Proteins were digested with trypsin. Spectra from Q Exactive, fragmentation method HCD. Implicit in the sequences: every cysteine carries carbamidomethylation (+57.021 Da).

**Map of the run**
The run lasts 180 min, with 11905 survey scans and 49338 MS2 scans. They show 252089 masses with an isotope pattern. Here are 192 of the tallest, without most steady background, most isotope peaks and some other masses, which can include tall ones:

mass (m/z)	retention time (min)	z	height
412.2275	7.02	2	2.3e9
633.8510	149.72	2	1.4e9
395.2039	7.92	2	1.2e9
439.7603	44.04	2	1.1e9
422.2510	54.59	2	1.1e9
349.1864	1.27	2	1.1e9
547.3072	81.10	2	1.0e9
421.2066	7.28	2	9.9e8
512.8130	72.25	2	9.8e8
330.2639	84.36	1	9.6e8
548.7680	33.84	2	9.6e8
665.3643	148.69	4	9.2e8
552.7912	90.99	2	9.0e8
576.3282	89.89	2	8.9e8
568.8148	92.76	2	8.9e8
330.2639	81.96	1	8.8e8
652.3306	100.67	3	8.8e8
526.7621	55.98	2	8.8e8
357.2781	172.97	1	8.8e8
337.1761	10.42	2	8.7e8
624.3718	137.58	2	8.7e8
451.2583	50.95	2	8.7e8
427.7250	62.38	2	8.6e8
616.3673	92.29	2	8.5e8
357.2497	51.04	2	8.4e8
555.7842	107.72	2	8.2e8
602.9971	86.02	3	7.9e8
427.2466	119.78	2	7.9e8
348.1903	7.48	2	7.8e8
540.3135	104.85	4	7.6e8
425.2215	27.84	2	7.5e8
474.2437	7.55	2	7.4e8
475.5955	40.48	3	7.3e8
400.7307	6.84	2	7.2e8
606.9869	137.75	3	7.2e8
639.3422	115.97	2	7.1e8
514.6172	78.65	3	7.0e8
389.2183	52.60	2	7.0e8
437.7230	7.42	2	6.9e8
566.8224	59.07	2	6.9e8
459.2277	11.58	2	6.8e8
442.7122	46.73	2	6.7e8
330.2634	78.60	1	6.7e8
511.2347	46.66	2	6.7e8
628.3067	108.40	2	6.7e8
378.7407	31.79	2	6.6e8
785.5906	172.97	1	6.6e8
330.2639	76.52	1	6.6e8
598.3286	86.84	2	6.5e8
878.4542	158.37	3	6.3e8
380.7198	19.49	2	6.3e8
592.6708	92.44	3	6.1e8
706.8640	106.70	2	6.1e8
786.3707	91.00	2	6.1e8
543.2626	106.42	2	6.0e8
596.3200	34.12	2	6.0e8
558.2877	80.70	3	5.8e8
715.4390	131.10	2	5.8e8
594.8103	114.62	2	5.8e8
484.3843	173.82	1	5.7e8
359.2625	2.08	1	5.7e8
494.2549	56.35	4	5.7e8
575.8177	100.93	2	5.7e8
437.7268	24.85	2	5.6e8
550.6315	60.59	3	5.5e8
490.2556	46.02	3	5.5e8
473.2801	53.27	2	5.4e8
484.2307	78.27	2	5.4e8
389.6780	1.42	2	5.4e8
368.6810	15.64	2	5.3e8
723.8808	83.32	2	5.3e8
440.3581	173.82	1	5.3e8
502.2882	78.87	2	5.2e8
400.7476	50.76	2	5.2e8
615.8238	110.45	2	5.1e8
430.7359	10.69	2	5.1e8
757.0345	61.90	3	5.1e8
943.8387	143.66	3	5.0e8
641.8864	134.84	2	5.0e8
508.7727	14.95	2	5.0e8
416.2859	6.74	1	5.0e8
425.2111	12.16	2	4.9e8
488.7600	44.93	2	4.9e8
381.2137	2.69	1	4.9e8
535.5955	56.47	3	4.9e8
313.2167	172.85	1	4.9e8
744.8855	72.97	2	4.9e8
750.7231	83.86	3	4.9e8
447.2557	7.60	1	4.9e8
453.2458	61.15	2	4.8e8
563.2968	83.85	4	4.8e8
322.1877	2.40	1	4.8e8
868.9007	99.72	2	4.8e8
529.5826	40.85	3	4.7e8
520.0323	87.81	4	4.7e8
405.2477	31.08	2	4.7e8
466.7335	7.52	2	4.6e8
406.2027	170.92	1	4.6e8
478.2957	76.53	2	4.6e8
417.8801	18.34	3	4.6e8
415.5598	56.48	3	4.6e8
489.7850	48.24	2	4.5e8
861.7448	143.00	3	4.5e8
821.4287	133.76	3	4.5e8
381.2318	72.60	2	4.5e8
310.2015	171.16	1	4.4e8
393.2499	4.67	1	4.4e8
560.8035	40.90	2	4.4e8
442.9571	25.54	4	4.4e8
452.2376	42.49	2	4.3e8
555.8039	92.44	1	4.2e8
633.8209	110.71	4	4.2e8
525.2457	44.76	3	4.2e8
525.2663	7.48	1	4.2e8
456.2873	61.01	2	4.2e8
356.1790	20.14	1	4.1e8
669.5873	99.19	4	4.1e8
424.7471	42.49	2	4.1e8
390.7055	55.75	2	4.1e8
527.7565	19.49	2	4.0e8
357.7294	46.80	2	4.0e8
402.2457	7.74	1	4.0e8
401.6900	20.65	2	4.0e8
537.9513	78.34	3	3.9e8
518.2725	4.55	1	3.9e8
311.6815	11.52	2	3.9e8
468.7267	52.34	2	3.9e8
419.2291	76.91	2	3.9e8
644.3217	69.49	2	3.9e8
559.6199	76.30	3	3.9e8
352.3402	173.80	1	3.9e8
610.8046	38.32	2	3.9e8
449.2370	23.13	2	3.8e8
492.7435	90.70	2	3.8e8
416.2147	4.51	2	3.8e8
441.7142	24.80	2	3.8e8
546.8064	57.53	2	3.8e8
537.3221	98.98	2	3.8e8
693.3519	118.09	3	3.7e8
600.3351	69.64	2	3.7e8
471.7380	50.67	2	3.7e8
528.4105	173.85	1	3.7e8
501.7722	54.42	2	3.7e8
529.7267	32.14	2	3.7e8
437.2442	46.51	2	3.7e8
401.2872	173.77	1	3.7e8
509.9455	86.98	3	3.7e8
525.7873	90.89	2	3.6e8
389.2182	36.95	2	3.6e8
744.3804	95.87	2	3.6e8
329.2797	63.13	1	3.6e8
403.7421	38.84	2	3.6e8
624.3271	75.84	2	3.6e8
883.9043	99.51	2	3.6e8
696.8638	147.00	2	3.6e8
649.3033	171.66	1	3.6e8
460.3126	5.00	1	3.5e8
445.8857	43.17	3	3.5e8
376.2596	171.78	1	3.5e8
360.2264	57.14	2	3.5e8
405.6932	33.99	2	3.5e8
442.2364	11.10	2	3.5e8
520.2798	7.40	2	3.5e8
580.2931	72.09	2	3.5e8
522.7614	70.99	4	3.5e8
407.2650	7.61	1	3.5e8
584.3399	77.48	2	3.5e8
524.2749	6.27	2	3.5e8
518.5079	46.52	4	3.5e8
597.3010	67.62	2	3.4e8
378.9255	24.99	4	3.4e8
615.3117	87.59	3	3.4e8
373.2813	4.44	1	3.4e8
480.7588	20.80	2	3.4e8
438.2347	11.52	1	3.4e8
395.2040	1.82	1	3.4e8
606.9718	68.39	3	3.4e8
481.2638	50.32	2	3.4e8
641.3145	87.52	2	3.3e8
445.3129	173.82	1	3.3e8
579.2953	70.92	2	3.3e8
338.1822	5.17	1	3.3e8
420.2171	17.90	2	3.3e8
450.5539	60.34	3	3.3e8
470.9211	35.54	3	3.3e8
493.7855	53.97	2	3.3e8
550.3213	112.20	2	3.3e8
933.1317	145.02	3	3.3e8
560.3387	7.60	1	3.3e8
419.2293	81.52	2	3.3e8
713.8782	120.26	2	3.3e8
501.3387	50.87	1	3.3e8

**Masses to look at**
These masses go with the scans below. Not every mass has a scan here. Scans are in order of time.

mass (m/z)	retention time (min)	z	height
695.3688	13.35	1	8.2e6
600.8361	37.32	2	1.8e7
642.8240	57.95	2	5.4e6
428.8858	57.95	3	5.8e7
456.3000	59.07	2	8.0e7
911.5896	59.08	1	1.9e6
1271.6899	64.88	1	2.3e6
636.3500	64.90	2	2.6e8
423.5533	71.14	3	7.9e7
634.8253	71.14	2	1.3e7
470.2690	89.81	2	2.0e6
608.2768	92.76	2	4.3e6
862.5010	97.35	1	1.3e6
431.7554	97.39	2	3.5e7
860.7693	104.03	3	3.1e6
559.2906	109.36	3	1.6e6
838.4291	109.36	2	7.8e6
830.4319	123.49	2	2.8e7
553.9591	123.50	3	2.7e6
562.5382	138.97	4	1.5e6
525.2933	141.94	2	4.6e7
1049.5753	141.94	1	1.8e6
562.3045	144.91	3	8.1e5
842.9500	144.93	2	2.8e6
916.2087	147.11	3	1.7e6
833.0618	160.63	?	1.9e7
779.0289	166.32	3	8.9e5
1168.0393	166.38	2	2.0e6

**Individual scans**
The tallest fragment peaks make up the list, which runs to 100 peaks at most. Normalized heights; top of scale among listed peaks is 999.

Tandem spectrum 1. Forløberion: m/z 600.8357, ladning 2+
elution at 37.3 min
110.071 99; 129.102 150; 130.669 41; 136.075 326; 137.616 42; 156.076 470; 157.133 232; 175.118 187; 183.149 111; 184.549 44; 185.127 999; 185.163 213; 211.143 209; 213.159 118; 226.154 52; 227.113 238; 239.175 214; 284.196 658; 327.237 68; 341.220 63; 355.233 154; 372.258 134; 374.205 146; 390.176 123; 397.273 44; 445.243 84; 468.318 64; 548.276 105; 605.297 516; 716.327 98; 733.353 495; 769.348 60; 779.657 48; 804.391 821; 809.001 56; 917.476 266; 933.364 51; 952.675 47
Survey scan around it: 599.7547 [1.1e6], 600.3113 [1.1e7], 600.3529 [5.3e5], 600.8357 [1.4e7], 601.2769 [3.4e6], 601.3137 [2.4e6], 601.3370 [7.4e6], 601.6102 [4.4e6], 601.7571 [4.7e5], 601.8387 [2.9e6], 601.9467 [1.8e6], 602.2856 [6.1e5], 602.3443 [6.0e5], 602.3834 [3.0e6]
Sequence: LAVIAQGGSASAR
Probability: 0.99
Peak annotations: [(157.133, "a2+"), (175.118, "y1+"), (185.127, "b2+"), (185.163, "internal-VI-CO"), (213.159, "internal-VI"), (284.196, "b3+"), (355.233, "internal-AVIA"), (468.318, "b5+"), (548.276, "y6+"), (605.297, "y7+"), (716.327, "y8-NH3+"), (733.353, "y8+"), (804.391, "y9+"), (917.476, "y10+")]

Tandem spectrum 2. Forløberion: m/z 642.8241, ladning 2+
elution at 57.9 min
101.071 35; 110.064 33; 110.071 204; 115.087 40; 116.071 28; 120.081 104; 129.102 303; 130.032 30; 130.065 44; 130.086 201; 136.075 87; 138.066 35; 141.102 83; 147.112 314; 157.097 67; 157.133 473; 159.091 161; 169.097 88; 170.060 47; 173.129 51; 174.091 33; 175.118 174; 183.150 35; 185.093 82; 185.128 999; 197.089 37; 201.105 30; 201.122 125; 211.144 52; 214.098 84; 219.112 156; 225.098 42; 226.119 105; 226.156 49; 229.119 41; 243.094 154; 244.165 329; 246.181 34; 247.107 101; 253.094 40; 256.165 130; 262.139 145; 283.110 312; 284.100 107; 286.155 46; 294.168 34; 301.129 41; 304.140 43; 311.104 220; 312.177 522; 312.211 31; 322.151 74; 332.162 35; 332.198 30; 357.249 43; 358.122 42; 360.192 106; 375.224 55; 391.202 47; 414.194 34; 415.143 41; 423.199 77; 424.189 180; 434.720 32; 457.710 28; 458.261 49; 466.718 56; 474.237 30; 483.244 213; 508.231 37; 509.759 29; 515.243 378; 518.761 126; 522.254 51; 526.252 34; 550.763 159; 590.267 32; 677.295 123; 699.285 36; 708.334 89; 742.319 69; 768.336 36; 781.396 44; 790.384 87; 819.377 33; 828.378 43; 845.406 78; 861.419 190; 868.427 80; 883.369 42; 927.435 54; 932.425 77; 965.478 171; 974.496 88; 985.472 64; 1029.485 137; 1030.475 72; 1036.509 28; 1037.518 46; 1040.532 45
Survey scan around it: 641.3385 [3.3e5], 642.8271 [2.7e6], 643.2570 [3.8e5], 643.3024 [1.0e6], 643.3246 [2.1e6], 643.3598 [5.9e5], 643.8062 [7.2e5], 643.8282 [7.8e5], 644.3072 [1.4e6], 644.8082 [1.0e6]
Sequence: LAAPSHWM(+15.99)LDK
Probability: 0.99
Peak annotations: [(110.071, "immonium H"), (129.102, "y1-H2O+"), (130.086, "y1-NH3+"), (147.112, "y1+"), (157.133, "a2+"), (159.091, "immonium W"), (185.128, "b2+"), (256.165, "b3+"), (262.139, "y2+"), (304.140, "internal-PSH-H2O"), (322.151, "internal-PSH"), (375.224, "y3+"), (391.202, "y6-CH4SO++"), (414.194, "y6-H2O++"), (423.199, "y6++"), (434.720, "y7-CH4SO++"), (457.710, "y7-H2O++"), (458.261, "y4-CH4SO+"), (466.718, "y7++"), (483.244, "y8-CH4SO++"), (508.231, "internal-PSHW"), (515.243, "y8++"), (518.761, "y9-CH4SO++"), (522.254, "y4+"), (550.763, "y9++"), (708.334, "y5+"), (781.396, "y6-CH4SO+"), (828.378, "y6-NH3+"), (845.406, "y6+"), (868.427, "y7-CH4SO+"), (932.425, "y7+"), (965.478, "y8-CH4SO+"), (1029.485, "y8+")]

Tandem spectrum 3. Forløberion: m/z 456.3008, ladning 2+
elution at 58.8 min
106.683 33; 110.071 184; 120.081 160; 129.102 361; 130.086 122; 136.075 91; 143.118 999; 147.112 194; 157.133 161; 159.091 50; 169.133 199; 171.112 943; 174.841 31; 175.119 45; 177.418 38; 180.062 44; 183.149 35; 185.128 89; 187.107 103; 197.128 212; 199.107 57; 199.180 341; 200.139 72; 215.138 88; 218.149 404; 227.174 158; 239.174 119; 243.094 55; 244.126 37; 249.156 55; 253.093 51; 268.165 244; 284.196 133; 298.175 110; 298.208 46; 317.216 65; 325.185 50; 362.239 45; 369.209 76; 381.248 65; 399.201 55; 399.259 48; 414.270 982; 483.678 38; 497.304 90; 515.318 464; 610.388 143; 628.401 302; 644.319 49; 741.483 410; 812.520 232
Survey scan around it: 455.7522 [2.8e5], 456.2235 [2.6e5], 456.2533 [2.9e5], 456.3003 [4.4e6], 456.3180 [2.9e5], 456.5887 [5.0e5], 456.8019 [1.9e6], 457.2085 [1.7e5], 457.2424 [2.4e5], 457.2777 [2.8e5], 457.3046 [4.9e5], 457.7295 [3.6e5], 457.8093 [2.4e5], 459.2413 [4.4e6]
Sequence: VALLTPVAK
Probability: 0.99
Peak annotations: [(129.102, "y1-H2O+"), (130.086, "y1-NH3+"), (143.118, "a2+"), (147.112, "y1+"), (157.133, "internal-AL-CO"), (169.133, "internal-PV-CO"), (171.112, "b2+"), (185.128, "internal-AL"), (197.128, "internal-PV"), (199.107, "internal-TP"), (199.180, "internal-LL-CO"), (200.139, "y2-H2O+"), (215.138, "internal-LT"), (218.149, "y2+"), (227.174, "internal-LL"), (249.156, "y5-H2O++"), (268.165, "internal-PVA"), (284.196, "b3+"), (298.175, "internal-TPV"), (317.216, "y3+"), (362.239, "y7-H2O++"), (369.209, "internal-TPVA"), (399.259, "internal-ALLT"), (414.270, "y4+"), (497.304, "y5-H2O+"), (515.318, "y5+"), (610.388, "y6-H2O+"), (628.401, "y6+"), (741.483, "y7+"), (812.520, "y8+")]

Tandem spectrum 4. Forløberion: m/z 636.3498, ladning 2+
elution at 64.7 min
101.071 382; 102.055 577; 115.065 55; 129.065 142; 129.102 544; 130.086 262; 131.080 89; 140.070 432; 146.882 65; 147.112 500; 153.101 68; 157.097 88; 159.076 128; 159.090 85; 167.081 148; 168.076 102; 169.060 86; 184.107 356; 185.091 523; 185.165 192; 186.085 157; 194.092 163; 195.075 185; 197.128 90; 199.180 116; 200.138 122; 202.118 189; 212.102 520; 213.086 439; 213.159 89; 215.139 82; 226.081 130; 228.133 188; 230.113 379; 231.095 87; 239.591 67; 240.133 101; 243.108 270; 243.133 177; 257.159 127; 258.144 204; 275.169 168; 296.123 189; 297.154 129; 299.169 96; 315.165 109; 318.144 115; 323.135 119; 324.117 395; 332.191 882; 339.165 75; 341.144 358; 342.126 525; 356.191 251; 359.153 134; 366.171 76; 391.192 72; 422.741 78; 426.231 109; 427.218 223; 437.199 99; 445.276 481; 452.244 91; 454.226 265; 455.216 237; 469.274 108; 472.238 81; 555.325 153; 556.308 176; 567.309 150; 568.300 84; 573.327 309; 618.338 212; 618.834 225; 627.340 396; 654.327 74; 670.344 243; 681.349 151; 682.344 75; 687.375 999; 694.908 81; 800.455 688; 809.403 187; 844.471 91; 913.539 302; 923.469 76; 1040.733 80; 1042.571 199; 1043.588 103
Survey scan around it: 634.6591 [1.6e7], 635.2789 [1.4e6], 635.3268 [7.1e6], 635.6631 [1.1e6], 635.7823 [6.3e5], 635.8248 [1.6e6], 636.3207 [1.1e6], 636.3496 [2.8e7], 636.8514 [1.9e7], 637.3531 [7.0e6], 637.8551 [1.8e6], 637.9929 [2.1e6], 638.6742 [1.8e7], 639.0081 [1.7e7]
Sequence: QTELLNQLGQK
Probability: 0.99
Peak annotations: [(101.071, "a1+"), (102.055, "immonium E"), (129.102, "y1-H2O+"), (130.086, "y1-NH3+"), (147.112, "y1+"), (186.085, "internal-GQ"), (200.138, "internal-LN-CO"), (202.118, "a2+"), (212.102, "b2-H2O+"), (213.086, "b2-NH3+"), (215.139, "internal-EL-CO"), (228.133, "internal-LN"), (230.113, "b2+"), (231.095, "internal-TE"), (243.108, "internal-NQ"), (243.133, "internal-EL"), (257.159, "y2-H2O+"), (258.144, "y2-NH3+"), (275.169, "y2+"), (299.169, "internal-QLG"), (315.165, "y3-NH3+"), (332.191, "y3+"), (341.144, "b3-H2O+"), (342.126, "b3-NH3+"), (356.191, "internal-LNQ"), (359.153, "b3+"), (445.276, "y4+"), (454.226, "b4-H2O+"), (455.216, "b4-NH3+"), (469.274, "internal-LLNQ"), (472.238, "b4+"), (556.308, "y5-NH3+"), (567.309, "b5-H2O+"), (568.300, "b5-NH3+"), (573.327, "y5+"), (627.340, "precursor-H2O++"), (670.344, "y6-NH3+"), (681.349, "b6-H2O+"), (682.344, "b6-NH3+"), (687.375, "y6+"), (800.455, "y7+"), (809.403, "b7-H2O+"), (913.539, "y8+"), (923.469, "b8-NH3+"), (1042.571, "y9+")]

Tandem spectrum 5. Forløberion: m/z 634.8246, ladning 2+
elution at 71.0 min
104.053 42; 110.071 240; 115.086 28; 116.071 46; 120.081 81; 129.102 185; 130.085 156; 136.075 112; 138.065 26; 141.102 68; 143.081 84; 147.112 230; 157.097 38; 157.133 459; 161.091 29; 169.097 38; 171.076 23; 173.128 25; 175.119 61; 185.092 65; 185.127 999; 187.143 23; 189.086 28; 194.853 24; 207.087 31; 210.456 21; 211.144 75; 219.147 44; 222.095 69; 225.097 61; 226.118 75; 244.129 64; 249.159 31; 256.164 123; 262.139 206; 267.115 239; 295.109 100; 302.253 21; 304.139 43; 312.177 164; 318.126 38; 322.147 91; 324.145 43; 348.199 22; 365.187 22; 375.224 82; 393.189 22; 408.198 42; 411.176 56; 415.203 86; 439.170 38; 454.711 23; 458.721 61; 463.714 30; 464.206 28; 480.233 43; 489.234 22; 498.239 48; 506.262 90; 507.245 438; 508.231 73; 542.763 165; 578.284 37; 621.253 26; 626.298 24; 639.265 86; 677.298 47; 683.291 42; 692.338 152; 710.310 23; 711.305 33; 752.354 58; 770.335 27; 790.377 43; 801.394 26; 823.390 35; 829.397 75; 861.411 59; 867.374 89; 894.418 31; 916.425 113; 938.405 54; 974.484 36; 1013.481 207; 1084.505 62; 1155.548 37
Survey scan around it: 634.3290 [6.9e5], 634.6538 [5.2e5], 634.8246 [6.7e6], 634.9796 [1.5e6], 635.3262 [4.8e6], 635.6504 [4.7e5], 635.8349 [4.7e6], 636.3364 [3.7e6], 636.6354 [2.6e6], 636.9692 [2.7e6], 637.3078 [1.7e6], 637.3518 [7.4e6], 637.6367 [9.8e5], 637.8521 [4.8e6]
Compared with scan 2, the neutral mass is about 16.00 Da lighter. The peaks in common include scan 2's b2+, b3+, y1+, y2+ and y3+. Shifted by that mass, divided by the ion's charge: that scan's y4+ to 506.262, y5+ to 692.338, y6+ to 829.397, y6++ to 415.203, y7+ to 916.425.
Sequence: LAAPSHWMLDK
Probability: 0.99
Peak annotations: [(104.053, "immonium M"), (110.071, "immonium H"), (115.086, "internal-AA-CO"), (129.102, "y1-H2O+"), (130.085, "y1-NH3+"), (141.102, "internal-AP-CO"), (143.081, "internal-AA"), (147.112, "y1+"), (157.097, "internal-PS-CO"), (157.133, "a2+"), (169.097, "internal-AP"), (185.092, "internal-PS"), (185.127, "b2+"), (207.087, "internal-SH-H2O"), (225.097, "internal-SH"), (244.129, "y2-H2O+"), (256.164, "b3+"), (262.139, "y2+"), (304.139, "internal-PSH-H2O"), (318.126, "internal-WM"), (322.147, "internal-PSH"), (324.145, "internal-HW"), (375.224, "y3+"), (393.189, "internal-APSH"), (411.176, "internal-SHW"), (415.203, "y6++"), (458.721, "y7++"), (489.234, "y4-NH3+"), (498.239, "y8-H2O++"), (506.262, "y4+"), (507.245, "y8++"), (508.231, "internal-PSHW"), (542.763, "y9++"), (578.284, "y10++"), (639.265, "internal-PSHWM"), (692.338, "y5+"), (752.354, "internal-PSHWML"), (829.397, "y6+"), (894.418, "b8+"), (916.425, "y7+"), (1013.481, "y8+"), (1084.505, "y9+"), (1155.548, "y10+")]

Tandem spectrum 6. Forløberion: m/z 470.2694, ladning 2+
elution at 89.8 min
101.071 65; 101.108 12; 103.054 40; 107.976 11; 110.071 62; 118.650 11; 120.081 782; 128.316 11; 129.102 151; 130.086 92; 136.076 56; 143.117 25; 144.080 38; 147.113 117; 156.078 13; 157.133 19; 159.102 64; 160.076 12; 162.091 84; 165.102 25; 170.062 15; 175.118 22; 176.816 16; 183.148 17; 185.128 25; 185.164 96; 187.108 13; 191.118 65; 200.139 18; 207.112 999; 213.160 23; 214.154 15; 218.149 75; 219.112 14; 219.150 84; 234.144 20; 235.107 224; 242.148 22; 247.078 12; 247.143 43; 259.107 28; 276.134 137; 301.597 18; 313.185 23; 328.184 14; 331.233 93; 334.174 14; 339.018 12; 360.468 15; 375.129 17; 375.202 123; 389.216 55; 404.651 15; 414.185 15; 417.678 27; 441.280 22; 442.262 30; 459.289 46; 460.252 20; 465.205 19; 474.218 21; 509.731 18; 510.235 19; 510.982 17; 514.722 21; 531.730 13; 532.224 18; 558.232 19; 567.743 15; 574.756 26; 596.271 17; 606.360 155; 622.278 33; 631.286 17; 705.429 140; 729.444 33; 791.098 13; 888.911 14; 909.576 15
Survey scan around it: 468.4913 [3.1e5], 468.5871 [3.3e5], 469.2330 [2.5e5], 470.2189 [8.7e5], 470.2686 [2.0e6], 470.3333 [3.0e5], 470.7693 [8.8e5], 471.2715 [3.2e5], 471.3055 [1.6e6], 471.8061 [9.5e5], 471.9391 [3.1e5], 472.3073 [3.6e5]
Sequence: SFVFQLAK
Probability: 0.99
Peak annotations: [(101.071, "immonium Q"), (101.108, "immonium K"), (120.081, "immonium F"), (129.102, "y1-H2O+"), (130.086, "y1-NH3+"), (147.113, "y1+"), (157.133, "internal-LA-CO"), (185.128, "internal-LA"), (200.139, "y2-H2O+"), (207.112, "a2+"), (214.154, "internal-QL-CO"), (218.149, "y2+"), (219.150, "internal-FV-CO"), (235.107, "b2+"), (242.148, "internal-QL"), (247.143, "internal-FV"), (276.134, "internal-FQ"), (313.185, "internal-QLA"), (331.233, "y3+"), (334.174, "b3+"), (375.202, "internal-VFQ"), (389.216, "internal-FQL"), (441.280, "y4-H2O+"), (442.262, "y4-NH3+"), (459.289, "y4+"), (460.252, "internal-FQLA"), (606.360, "y5+"), (705.429, "y6+")]

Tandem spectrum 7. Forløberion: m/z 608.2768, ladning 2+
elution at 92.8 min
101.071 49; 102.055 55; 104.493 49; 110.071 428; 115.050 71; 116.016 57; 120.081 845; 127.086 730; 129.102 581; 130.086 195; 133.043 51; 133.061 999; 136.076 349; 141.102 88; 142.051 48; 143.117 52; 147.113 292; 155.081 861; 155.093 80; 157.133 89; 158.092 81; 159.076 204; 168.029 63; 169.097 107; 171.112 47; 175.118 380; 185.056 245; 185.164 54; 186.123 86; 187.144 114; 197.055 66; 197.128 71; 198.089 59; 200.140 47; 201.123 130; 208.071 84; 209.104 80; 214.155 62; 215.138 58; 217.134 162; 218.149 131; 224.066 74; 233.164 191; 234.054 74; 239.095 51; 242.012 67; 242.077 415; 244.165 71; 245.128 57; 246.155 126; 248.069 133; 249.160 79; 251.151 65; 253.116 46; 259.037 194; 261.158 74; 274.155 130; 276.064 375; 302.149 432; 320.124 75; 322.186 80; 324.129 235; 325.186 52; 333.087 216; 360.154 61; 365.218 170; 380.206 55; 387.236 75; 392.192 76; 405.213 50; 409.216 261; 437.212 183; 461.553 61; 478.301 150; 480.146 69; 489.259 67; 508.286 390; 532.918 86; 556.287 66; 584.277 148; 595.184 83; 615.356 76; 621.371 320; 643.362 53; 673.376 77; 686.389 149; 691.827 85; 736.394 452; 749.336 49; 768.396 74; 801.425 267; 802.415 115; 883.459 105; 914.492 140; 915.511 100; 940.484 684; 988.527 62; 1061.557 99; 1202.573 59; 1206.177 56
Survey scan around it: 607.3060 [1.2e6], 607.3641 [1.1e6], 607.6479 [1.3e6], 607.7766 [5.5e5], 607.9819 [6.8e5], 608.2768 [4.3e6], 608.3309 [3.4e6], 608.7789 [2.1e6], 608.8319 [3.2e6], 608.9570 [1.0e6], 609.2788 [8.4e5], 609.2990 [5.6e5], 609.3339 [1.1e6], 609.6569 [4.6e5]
Sequence: DCGFEVVYAR
Probability: 0.99
Peak annotations: [(102.055, "immonium E"), (120.081, "immonium F"), (133.043, "immonium C(cam)"), (136.076, "immonium Y"), (158.092, "y1-NH3+"), (175.118, "y1+"), (246.155, "y2+"), (248.069, "a2+"), (276.064, "b2+"), (333.087, "b3+"), (392.192, "y3-NH3+"), (409.216, "y3+"), (480.146, "b4+"), (508.286, "y4+"), (736.394, "y6+"), (883.459, "y7+"), (940.484, "y8+")]
Probably mixed in: GPFIDAHLFAK, 2+, precursor 608.33. Ions: y1+ 147.113, b2+ 155.081, y2+ 218.149, b3+ 302.149, y3+ 365.218, y4+ 478.301, y5+ 615.356, y7+ 801.425

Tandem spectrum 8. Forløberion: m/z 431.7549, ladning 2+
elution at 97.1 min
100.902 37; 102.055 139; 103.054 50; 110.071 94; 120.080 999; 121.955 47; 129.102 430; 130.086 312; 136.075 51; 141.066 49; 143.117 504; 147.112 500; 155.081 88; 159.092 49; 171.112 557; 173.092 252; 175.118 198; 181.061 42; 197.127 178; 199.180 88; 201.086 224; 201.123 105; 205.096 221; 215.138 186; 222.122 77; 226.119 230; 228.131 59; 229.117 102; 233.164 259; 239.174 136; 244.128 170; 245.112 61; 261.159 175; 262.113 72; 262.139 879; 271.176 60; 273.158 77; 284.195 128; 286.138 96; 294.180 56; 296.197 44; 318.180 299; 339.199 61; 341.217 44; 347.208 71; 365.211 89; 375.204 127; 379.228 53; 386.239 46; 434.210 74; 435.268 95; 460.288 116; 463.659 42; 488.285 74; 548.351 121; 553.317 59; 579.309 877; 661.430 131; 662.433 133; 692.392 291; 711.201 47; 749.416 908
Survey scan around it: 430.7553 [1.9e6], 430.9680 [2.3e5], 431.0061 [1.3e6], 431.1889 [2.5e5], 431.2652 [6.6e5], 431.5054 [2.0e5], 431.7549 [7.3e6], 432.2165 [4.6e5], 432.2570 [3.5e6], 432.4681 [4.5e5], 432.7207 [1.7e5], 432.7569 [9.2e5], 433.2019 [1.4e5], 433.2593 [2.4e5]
Sequence: LGLFGLDK
Probability: 0.99
Peak annotations: [(120.080, "immonium F"), (129.102, "y1-H2O+"), (130.086, "y1-NH3+"), (143.117, "a2+"), (147.112, "y1+"), (171.112, "b2+"), (201.123, "internal-LD-CO"), (205.096, "internal-FG"), (229.117, "internal-LD"), (233.164, "internal-LF-CO"), (244.128, "y2-H2O+"), (245.112, "y2-NH3+"), (261.159, "internal-LF"), (262.139, "y2+"), (284.195, "b3+"), (286.138, "internal-GLD"), (318.180, "internal-GLF"), (460.288, "a5+"), (488.285, "b5+"), (579.309, "y5+"), (692.392, "y6+"), (749.416, "y7+")]

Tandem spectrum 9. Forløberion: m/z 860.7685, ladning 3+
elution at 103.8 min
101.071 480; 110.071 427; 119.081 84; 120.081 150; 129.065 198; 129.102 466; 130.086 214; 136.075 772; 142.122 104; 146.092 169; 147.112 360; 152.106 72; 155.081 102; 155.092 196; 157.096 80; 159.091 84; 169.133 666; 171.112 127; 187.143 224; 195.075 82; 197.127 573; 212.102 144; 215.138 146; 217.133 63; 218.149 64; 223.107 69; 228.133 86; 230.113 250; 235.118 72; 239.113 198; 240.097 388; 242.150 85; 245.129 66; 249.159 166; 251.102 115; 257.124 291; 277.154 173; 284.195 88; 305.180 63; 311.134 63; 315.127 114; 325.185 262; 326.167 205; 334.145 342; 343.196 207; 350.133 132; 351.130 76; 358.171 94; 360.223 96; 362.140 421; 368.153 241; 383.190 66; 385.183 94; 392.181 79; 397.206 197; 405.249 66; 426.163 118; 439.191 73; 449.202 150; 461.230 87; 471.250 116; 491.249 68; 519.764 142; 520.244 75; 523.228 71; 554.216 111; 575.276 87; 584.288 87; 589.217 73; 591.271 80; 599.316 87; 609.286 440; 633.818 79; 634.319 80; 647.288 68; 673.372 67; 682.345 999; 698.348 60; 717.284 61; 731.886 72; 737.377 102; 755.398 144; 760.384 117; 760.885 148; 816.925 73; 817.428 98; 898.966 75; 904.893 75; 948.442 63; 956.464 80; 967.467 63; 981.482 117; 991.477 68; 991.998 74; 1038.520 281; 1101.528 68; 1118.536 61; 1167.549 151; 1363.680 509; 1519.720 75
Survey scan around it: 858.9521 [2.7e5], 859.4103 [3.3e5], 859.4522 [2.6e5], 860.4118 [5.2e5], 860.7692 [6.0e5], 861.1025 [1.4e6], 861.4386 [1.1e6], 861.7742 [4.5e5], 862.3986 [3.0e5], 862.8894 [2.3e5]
Sequence: LTQQQADYIGVPVEGPFKPDSYK
Probability: 0.99
Peak annotations: [(101.071, "immonium Q"), (120.081, "immonium F"), (129.102, "y1-H2O+"), (130.086, "y1-NH3+"), (136.075, "immonium Y"), (147.112, "y1+"), (155.081, "internal-GP"), (157.096, "internal-GV"), (171.112, "internal-IG"), (187.143, "a2+"), (197.127, "b2-H2O+"), (212.102, "internal-TQ-H2O"), (215.138, "b2+"), (217.133, "internal-PF-CO"), (223.107, "internal-SY-CO"), (230.113, "internal-TQ"), (245.129, "internal-PF"), (249.159, "internal-YI-CO"), (251.102, "internal-SY"), (257.124, "internal-QQ"), (277.154, "internal-YI"), (315.127, "internal-QAD"), (325.185, "b3-H2O+"), (326.167, "b3-NH3+"), (343.196, "b3+"), (350.133, "internal-ADY"), (358.171, "internal-TQQ"), (383.190, "internal-PVEG"), (385.183, "internal-QQQ"), (392.181, "internal-DYI"), (397.206, "y3+"), (449.202, "internal-DYIG"), (471.250, "b4+"), (491.249, "y8++"), (519.764, "y9++"), (575.276, "y10-H2O++"), (584.288, "y10++"), (591.271, "y5-H2O+"), (599.316, "b5+"), (609.286, "y5+"), (633.818, "y11++"), (634.319, "y11++ 13C"), (682.345, "y12++"), (731.886, "y13++"), (737.377, "y6+"), (760.384, "y14++"), (760.885, "y14++ 13C"), (816.925, "y15++"), (817.428, "y15++ 13C"), (948.442, "b8+"), (981.482, "y8+"), (991.477, "y18++"), (1038.520, "y9+"), (1101.528, "b10-NH3+"), (1118.536, "b10+"), (1167.549, "y10+"), (1363.680, "y12+")]

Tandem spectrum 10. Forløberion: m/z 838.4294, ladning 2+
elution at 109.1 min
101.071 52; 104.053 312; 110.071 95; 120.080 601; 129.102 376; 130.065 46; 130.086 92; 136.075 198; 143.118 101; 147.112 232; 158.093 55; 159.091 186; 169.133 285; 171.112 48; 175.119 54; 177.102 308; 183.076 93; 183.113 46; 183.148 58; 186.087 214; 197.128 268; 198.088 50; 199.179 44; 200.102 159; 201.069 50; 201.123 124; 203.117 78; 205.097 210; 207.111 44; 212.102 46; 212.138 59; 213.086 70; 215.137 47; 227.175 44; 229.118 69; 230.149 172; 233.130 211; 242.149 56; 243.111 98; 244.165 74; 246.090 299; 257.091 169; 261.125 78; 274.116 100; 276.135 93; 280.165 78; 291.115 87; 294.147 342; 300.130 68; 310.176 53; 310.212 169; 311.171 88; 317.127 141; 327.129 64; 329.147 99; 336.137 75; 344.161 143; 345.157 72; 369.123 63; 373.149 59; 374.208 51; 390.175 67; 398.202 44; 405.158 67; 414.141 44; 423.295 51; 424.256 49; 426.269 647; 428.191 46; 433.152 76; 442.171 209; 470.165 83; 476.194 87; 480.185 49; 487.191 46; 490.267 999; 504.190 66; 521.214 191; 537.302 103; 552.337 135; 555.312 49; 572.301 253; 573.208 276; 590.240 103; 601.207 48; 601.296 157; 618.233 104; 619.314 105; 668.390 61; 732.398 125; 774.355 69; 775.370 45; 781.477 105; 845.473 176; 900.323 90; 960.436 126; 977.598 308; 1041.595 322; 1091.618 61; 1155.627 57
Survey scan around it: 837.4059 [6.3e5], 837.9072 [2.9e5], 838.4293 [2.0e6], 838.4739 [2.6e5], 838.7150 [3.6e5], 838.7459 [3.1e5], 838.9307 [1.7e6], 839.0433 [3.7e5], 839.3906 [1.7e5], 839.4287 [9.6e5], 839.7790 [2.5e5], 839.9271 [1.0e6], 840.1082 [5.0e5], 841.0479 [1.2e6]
Sequence: GFMNANPVLLEPVM(+15.99)K
Probability: 0.99
Peak annotations: [(104.053, "immonium M"), (120.080, "immonium F"), (129.102, "y1-H2O+"), (130.086, "y1-NH3+"), (147.112, "y1+"), (177.102, "a2+"), (205.097, "b2+"), (230.149, "y2-CH4SO+"), (276.135, "y2-H2O+"), (294.147, "y2+"), (300.130, "internal-NAN"), (310.212, "internal-PVL"), (311.171, "internal-NPV"), (317.127, "internal-MNA"), (336.137, "b3+"), (344.161, "internal-PVM(+15.99)"), (423.295, "internal-PVLL"), (424.256, "internal-NPVL"), (426.269, "y4-CH4SO+"), (433.152, "b4-NH3+"), (490.267, "y4+"), (504.190, "b5-NH3+"), (521.214, "b5+"), (552.337, "internal-PVLLE"), (555.312, "y5-CH4SO+"), (601.296, "y5-H2O+"), (618.233, "b6-NH3+"), (619.314, "y5+"), (668.390, "y6-CH4SO+"), (732.398, "y6+"), (781.477, "y7-CH4SO+"), (845.473, "y7+"), (977.598, "y9-CH4SO+"), (1041.595, "y9+"), (1155.627, "y10+")]

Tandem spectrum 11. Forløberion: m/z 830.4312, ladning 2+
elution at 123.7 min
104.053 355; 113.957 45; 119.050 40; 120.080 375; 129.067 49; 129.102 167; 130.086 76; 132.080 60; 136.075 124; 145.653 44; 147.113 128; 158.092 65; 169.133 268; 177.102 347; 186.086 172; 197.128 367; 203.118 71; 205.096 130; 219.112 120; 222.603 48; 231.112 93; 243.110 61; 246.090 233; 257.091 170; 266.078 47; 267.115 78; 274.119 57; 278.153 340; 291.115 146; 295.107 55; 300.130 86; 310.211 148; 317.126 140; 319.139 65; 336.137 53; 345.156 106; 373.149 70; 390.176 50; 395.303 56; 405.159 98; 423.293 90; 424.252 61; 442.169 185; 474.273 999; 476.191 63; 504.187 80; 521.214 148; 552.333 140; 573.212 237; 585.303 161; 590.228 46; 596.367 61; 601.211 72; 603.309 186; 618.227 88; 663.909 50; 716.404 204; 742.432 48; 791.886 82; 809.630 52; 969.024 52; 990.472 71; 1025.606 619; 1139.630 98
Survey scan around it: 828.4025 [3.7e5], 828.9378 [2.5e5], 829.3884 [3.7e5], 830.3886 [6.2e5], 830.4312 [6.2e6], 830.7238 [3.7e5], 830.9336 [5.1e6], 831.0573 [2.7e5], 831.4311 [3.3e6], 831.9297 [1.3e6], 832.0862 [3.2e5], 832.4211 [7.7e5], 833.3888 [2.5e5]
Relative to scan 10, the neutral mass is about 16.00 Da lighter. The peaks in common include scan 10's b2+, b3+, b5+ and y1+. Shifted by that mass: that scan's y2+ to 278.153, y4+ to 474.273, y5+ to 603.309, y6+ to 716.404, y9+ to 1025.606.
Sequence: GFMNANPVLLEPVMK
Probability: 0.99
Peak annotations: [(104.053, "immonium M"), (120.080, "immonium F"), (129.102, "y1-H2O+"), (130.086, "y1-NH3+"), (147.113, "y1+"), (158.092, "internal-NA-CO"), (169.133, "internal-PV-CO"), (177.102, "a2+"), (186.086, "internal-NA"), (197.128, "internal-PV"), (205.096, "b2+"), (246.090, "internal-MN"), (278.153, "y2+"), (300.130, "internal-NAN"), (310.211, "internal-PVL"), (317.126, "internal-MNA"), (336.137, "b3+"), (423.293, "internal-PVLL"), (424.252, "internal-NPVL"), (474.273, "y4+"), (504.187, "b5-NH3+"), (521.214, "b5+"), (585.303, "y5-H2O+"), (603.309, "y5+"), (618.227, "b6-NH3+"), (716.404, "y6+"), (1025.606, "y9+")]

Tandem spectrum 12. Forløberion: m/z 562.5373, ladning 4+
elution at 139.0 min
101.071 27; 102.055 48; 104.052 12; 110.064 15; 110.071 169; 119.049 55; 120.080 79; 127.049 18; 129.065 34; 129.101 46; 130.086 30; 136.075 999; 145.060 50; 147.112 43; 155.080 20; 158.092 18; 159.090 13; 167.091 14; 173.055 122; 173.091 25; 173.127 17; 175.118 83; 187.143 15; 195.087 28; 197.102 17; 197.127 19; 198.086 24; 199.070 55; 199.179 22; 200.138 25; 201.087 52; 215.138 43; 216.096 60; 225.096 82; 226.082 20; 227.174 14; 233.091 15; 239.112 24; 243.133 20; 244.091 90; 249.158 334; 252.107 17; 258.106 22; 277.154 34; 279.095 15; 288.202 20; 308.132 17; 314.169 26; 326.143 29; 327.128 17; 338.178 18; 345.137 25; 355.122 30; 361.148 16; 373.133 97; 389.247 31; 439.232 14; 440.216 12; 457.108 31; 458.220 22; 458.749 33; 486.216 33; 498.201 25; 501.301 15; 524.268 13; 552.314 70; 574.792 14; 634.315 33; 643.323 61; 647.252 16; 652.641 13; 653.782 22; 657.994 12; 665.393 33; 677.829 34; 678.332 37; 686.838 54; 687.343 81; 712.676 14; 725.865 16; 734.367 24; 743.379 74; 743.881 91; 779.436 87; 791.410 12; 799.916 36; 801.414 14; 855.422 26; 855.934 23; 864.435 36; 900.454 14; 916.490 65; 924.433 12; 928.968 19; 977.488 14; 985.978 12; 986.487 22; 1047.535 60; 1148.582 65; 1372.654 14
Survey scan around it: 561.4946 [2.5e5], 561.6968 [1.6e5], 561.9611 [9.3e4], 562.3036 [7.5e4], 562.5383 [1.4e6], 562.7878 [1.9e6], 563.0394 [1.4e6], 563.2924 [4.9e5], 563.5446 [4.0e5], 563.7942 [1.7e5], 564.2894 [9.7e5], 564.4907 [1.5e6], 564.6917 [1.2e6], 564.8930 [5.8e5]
Sequence: LYN(+0.98)GAEILSHTMHNLYTLR
Probability: 0.85
Lower-ranked matches: LYNGAEILSHTMHNLYTLR at M+1, 0.05
Deamidation and a 13C precursor both add about 1 Da.
Peak annotations (best match): [(101.071, "internal-GA-CO"), (102.055, "immonium E"), (104.052, "immonium M"), (110.071, "immonium H"), (129.065, "internal-GA"), (136.075, "immonium Y"), (145.060, "internal-N(+0.98)G-CO"), (158.092, "y1-NH3+"), (173.055, "internal-N(+0.98)G"), (173.091, "internal-AE-CO"), (175.118, "y1+"), (187.143, "internal-TL-CO"), (197.102, "internal-SH-CO"), (197.127, "internal-TL-H2O"), (199.179, "internal-IL-CO"), (201.087, "internal-AE"), (215.138, "internal-TL"), (225.096, "internal-SH"), (227.174, "internal-IL"), (239.112, "internal-HT"), (243.133, "internal-EI"), (244.091, "internal-N(+0.98)GA"), (249.158, "a2+"), (252.107, "internal-HN"), (258.106, "internal-GAE"), (277.154, "b2+"), (279.095, "internal-YN(+0.98)"), (288.202, "y2+"), (308.132, "internal-SHT-H2O"), (314.169, "internal-AEI"), (326.143, "internal-SHT"), (338.178, "internal-LSH"), (373.133, "internal-N(+0.98)GAE"), (389.247, "y3+"), (458.220, "y11+++"), (458.749, "y7++"), (524.268, "y8++"), (552.314, "y4+"), (574.792, "y9++"), (634.315, "y10-H2O++"), (643.323, "y10++"), (665.393, "y5+"), (677.829, "y11-H2O++"), (678.332, "y11-NH3++"), (686.838, "y11++"), (687.343, "y11++ 13C"), (734.367, "y12-H2O++"), (743.379, "y12++"), (743.881, "y12++ 13C"), (779.436, "y6+"), (791.410, "y13-NH3++"), (799.916, "y13++"), (855.422, "y14-H2O++"), (855.934, "y14-NH3++"), (864.435, "y14++"), (916.490, "y7+"), (985.978, "y17++"), (986.487, "y17++ 13C"), (1047.535, "y8+"), (1148.582, "y9+"), (1372.654, "y11+")]

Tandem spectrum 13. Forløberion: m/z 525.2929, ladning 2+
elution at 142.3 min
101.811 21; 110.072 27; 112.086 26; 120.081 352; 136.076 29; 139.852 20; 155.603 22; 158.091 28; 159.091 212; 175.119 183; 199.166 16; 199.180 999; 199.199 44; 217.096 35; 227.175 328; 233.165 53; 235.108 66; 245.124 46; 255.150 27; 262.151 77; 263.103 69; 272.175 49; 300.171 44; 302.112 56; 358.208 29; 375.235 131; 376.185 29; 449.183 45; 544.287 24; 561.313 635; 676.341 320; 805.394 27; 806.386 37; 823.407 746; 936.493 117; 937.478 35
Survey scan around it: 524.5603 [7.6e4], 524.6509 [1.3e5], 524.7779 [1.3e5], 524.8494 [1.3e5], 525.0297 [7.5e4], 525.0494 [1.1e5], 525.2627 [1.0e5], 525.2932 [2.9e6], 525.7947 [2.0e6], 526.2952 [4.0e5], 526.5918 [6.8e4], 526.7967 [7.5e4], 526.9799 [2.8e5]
Sequence: ILYNGNLSR
Probability: 0.95
Peak annotations: [(112.086, "immonium R-NH3"), (136.076, "immonium Y"), (158.091, "y1-NH3+"), (175.119, "y1+"), (199.180, "a2+"), (227.175, "b2+"), (245.124, "y2-NH3+"), (262.151, "y2+"), (358.208, "y3-NH3+"), (375.235, "y3+"), (805.394, "y7-H2O+"), (806.386, "y7-NH3+"), (823.407, "y7+"), (936.493, "y8+")]

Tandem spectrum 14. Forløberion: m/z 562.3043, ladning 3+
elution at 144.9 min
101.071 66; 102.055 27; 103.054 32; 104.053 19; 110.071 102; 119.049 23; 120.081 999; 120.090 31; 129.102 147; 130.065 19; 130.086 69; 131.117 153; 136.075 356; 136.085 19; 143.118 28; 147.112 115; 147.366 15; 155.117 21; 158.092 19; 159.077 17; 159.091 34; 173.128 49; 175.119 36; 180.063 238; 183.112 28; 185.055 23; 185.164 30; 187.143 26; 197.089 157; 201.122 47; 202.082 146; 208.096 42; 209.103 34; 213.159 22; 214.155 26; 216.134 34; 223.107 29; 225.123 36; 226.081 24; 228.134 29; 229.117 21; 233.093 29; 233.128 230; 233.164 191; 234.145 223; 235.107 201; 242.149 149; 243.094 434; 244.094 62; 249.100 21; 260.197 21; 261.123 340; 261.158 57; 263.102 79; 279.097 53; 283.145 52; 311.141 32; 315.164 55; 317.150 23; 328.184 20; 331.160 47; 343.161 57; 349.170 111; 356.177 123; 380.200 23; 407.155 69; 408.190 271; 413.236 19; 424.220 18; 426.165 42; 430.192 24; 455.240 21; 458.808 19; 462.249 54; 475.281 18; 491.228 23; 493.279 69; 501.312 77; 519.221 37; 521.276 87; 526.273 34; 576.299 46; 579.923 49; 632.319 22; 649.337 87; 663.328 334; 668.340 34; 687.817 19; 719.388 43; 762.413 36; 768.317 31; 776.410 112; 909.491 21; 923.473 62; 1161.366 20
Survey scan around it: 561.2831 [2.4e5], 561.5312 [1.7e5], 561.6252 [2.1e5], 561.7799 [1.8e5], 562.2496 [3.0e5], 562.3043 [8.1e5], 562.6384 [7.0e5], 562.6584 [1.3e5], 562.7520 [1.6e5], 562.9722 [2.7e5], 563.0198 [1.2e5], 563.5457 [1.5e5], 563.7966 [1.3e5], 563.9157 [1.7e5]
Sequence: LQPYFIFISNIDSK
Probability: 0.99
Peak annotations: [(101.071, "immonium Q"), (120.081, "immonium F"), (129.102, "y1-H2O+"), (130.086, "y1-NH3+"), (136.075, "immonium Y"), (147.112, "y1+"), (214.155, "a2+"), (216.134, "y2-H2O+"), (225.123, "b2-NH3+"), (234.145, "y2+"), (242.149, "b2+"), (315.164, "internal-ISN"), (331.160, "y3-H2O+"), (343.161, "internal-NID"), (349.170, "y3+"), (380.200, "y7-NH3++"), (408.190, "internal-PYF"), (424.220, "internal-YFI"), (430.192, "internal-SNID"), (462.249, "y4+"), (521.276, "internal-PYFI"), (576.299, "y5+"), (632.319, "b5-NH3+"), (649.337, "b5+"), (663.328, "y6+"), (668.340, "internal-PYFIF"), (762.413, "b6+"), (776.410, "y7+"), (909.491, "b7+"), (923.473, "y8+")]

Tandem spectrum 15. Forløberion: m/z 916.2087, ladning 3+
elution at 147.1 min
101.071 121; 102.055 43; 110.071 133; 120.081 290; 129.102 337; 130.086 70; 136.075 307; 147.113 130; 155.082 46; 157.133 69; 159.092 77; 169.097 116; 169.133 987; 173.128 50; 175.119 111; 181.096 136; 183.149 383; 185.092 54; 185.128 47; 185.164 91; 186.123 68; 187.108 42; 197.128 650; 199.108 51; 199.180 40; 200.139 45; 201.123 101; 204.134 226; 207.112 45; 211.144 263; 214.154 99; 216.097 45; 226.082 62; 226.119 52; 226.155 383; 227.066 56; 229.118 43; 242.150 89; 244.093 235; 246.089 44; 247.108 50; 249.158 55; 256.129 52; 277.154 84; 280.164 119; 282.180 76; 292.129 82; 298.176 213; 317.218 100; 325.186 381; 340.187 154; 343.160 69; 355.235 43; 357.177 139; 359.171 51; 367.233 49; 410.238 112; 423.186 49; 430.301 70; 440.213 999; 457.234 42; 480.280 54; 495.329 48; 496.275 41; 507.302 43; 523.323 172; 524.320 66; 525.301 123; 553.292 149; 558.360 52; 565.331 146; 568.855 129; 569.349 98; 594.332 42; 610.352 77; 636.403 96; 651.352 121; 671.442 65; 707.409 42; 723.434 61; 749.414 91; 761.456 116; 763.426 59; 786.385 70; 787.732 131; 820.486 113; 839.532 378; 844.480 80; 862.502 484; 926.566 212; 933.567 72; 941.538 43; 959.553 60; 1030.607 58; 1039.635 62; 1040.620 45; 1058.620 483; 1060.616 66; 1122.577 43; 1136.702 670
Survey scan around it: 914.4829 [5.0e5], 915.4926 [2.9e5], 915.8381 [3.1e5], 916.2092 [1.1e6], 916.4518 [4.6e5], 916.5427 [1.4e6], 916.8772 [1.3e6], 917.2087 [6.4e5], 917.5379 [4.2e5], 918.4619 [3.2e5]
Sequence: PVPKPIEPTVPVQDLPLSPALQLIGK
Probability: 0.98
Peak annotations: [(101.071, "immonium Q"), (102.055, "immonium E"), (129.102, "y1-H2O+"), (130.086, "y1-NH3+"), (147.113, "y1+"), (169.133, "a2+"), (186.123, "y2-H2O+"), (187.108, "y2-NH3+"), (197.128, "b2+"), (204.134, "y2+"), (256.129, "internal-SPA"), (280.164, "internal-PTV-H2O"), (282.180, "internal-PAL"), (298.176, "internal-PTV"), (317.218, "y3+"), (325.186, "internal-PVQ"), (340.187, "internal-PIE"), (343.160, "internal-VQD"), (355.235, "internal-LQL"), (357.177, "internal-QDL"), (410.238, "internal-PALQ"), (430.301, "y4+"), (440.213, "internal-PVQD"), (480.280, "b9++"), (523.323, "internal-PALQL"), (558.360, "y5+"), (565.331, "internal-PKPIE"), (568.855, "y11++"), (636.403, "internal-PALQLI"), (671.442, "y6+"), (749.414, "b14++"), (761.456, "b7+"), (839.532, "y8+"), (926.566, "y9+"), (941.538, "b9-H2O+"), (959.553, "b9+"), (1040.620, "b10-H2O+"), (1058.620, "b10+"), (1136.702, "y11+")]

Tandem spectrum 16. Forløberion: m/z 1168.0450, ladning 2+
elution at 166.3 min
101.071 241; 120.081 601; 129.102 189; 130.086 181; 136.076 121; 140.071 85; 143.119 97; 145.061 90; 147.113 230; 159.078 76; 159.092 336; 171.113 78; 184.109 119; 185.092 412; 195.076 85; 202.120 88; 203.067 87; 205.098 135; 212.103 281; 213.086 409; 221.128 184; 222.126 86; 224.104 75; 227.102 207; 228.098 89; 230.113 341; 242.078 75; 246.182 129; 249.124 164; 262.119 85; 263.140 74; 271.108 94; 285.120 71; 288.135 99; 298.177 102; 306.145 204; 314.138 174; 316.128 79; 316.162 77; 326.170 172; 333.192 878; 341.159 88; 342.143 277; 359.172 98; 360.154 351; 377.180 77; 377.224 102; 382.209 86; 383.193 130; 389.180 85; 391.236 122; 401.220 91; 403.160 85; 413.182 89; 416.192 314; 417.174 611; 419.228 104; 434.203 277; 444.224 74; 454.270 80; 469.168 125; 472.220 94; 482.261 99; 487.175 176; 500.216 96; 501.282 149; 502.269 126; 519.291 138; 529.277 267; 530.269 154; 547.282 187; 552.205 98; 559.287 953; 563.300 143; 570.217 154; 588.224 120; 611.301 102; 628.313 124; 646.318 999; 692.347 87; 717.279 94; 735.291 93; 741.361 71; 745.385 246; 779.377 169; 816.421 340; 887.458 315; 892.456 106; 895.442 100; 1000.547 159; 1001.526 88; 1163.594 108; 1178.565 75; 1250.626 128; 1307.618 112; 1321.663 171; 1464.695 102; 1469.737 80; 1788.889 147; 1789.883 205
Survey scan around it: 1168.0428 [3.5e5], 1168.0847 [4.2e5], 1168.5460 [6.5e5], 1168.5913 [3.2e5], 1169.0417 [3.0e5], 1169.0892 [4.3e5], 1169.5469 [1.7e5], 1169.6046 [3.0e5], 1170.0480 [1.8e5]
Sequence: SDGSGTTFNFASYLAAVSPEWK
Probability: 0.99
Peak annotations: [(120.081, "immonium F"), (129.102, "y1-H2O+"), (130.086, "y1-NH3+"), (136.076, "immonium Y"), (147.113, "y1+"), (159.092, "immonium W"), (203.067, "b2+"), (242.078, "b3-H2O+"), (288.135, "internal-FAS-H2O"), (306.145, "internal-FAS"), (316.162, "y2-NH3+"), (333.192, "y2+"), (413.182, "internal-PEW"), (419.228, "internal-YLAA"), (444.224, "y3-H2O+"), (487.175, "b6-H2O+"), (500.216, "internal-SPEW"), (559.287, "y4+"), (588.224, "b7-H2O+"), (628.313, "y5-H2O+"), (646.318, "y5+"), (735.291, "b8-H2O+"), (745.385, "y6+"), (816.421, "y7+"), (887.458, "y8+"), (1000.547, "y9+"), (1163.594, "y10+"), (1250.626, "y11+"), (1321.663, "y12+")]
Probably mixed in: QTFGLPDLGVESAQISEWMVK, 2+, precursor 1168.08. Ions: b2+ 230.113, y2+ 246.182, b3+ 377.180, y3+ 377.224, b4+ 434.203, b5+ 547.282, y4+ 563.300, y6+ 779.377, y7+ 892.456, y11+ 1307.618, y16+ 1788.889

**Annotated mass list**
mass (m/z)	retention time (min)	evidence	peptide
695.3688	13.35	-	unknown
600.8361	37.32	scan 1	LAVIAQGGSASAR
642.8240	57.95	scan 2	LAAPSHWM(+15.99)LDK
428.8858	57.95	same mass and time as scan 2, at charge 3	LAAPSHWM(+15.99)LDK
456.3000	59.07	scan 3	VALLTPVAK
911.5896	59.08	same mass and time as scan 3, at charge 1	VALLTPVAK
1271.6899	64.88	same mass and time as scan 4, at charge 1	QTELLNQLGQK
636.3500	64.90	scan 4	QTELLNQLGQK
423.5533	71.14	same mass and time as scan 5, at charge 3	LAAPSHWMLDK
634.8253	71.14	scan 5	LAAPSHWMLDK
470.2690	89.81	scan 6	SFVFQLAK
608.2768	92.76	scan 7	DCGFEVVYAR
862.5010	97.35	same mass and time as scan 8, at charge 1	LGLFGLDK
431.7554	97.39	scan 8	LGLFGLDK
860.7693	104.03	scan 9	LTQQQADYIGVPVEGPFKPDSYK
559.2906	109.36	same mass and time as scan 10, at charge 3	GFMNANPVLLEPVM(+15.99)K
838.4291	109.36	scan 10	GFMNANPVLLEPVM(+15.99)K
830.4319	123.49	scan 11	GFMNANPVLLEPVMK
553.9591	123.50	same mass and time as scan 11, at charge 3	GFMNANPVLLEPVMK
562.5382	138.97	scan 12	LYN(+0.98)GAEILSHTMHNLYTLR
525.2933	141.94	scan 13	ILYNGNLSR
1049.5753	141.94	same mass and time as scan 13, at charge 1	ILYNGNLSR
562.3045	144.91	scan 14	LQPYFIFISNIDSK
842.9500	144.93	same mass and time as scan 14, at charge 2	LQPYFIFISNIDSK
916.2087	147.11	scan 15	PVPKPIEPTVPVQDLPLSPALQLIGK
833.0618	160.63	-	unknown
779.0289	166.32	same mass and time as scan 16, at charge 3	SDGSGTTFNFASYLAAVSPEWK
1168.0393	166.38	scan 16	SDGSGTTFNFASYLAAVSPEWK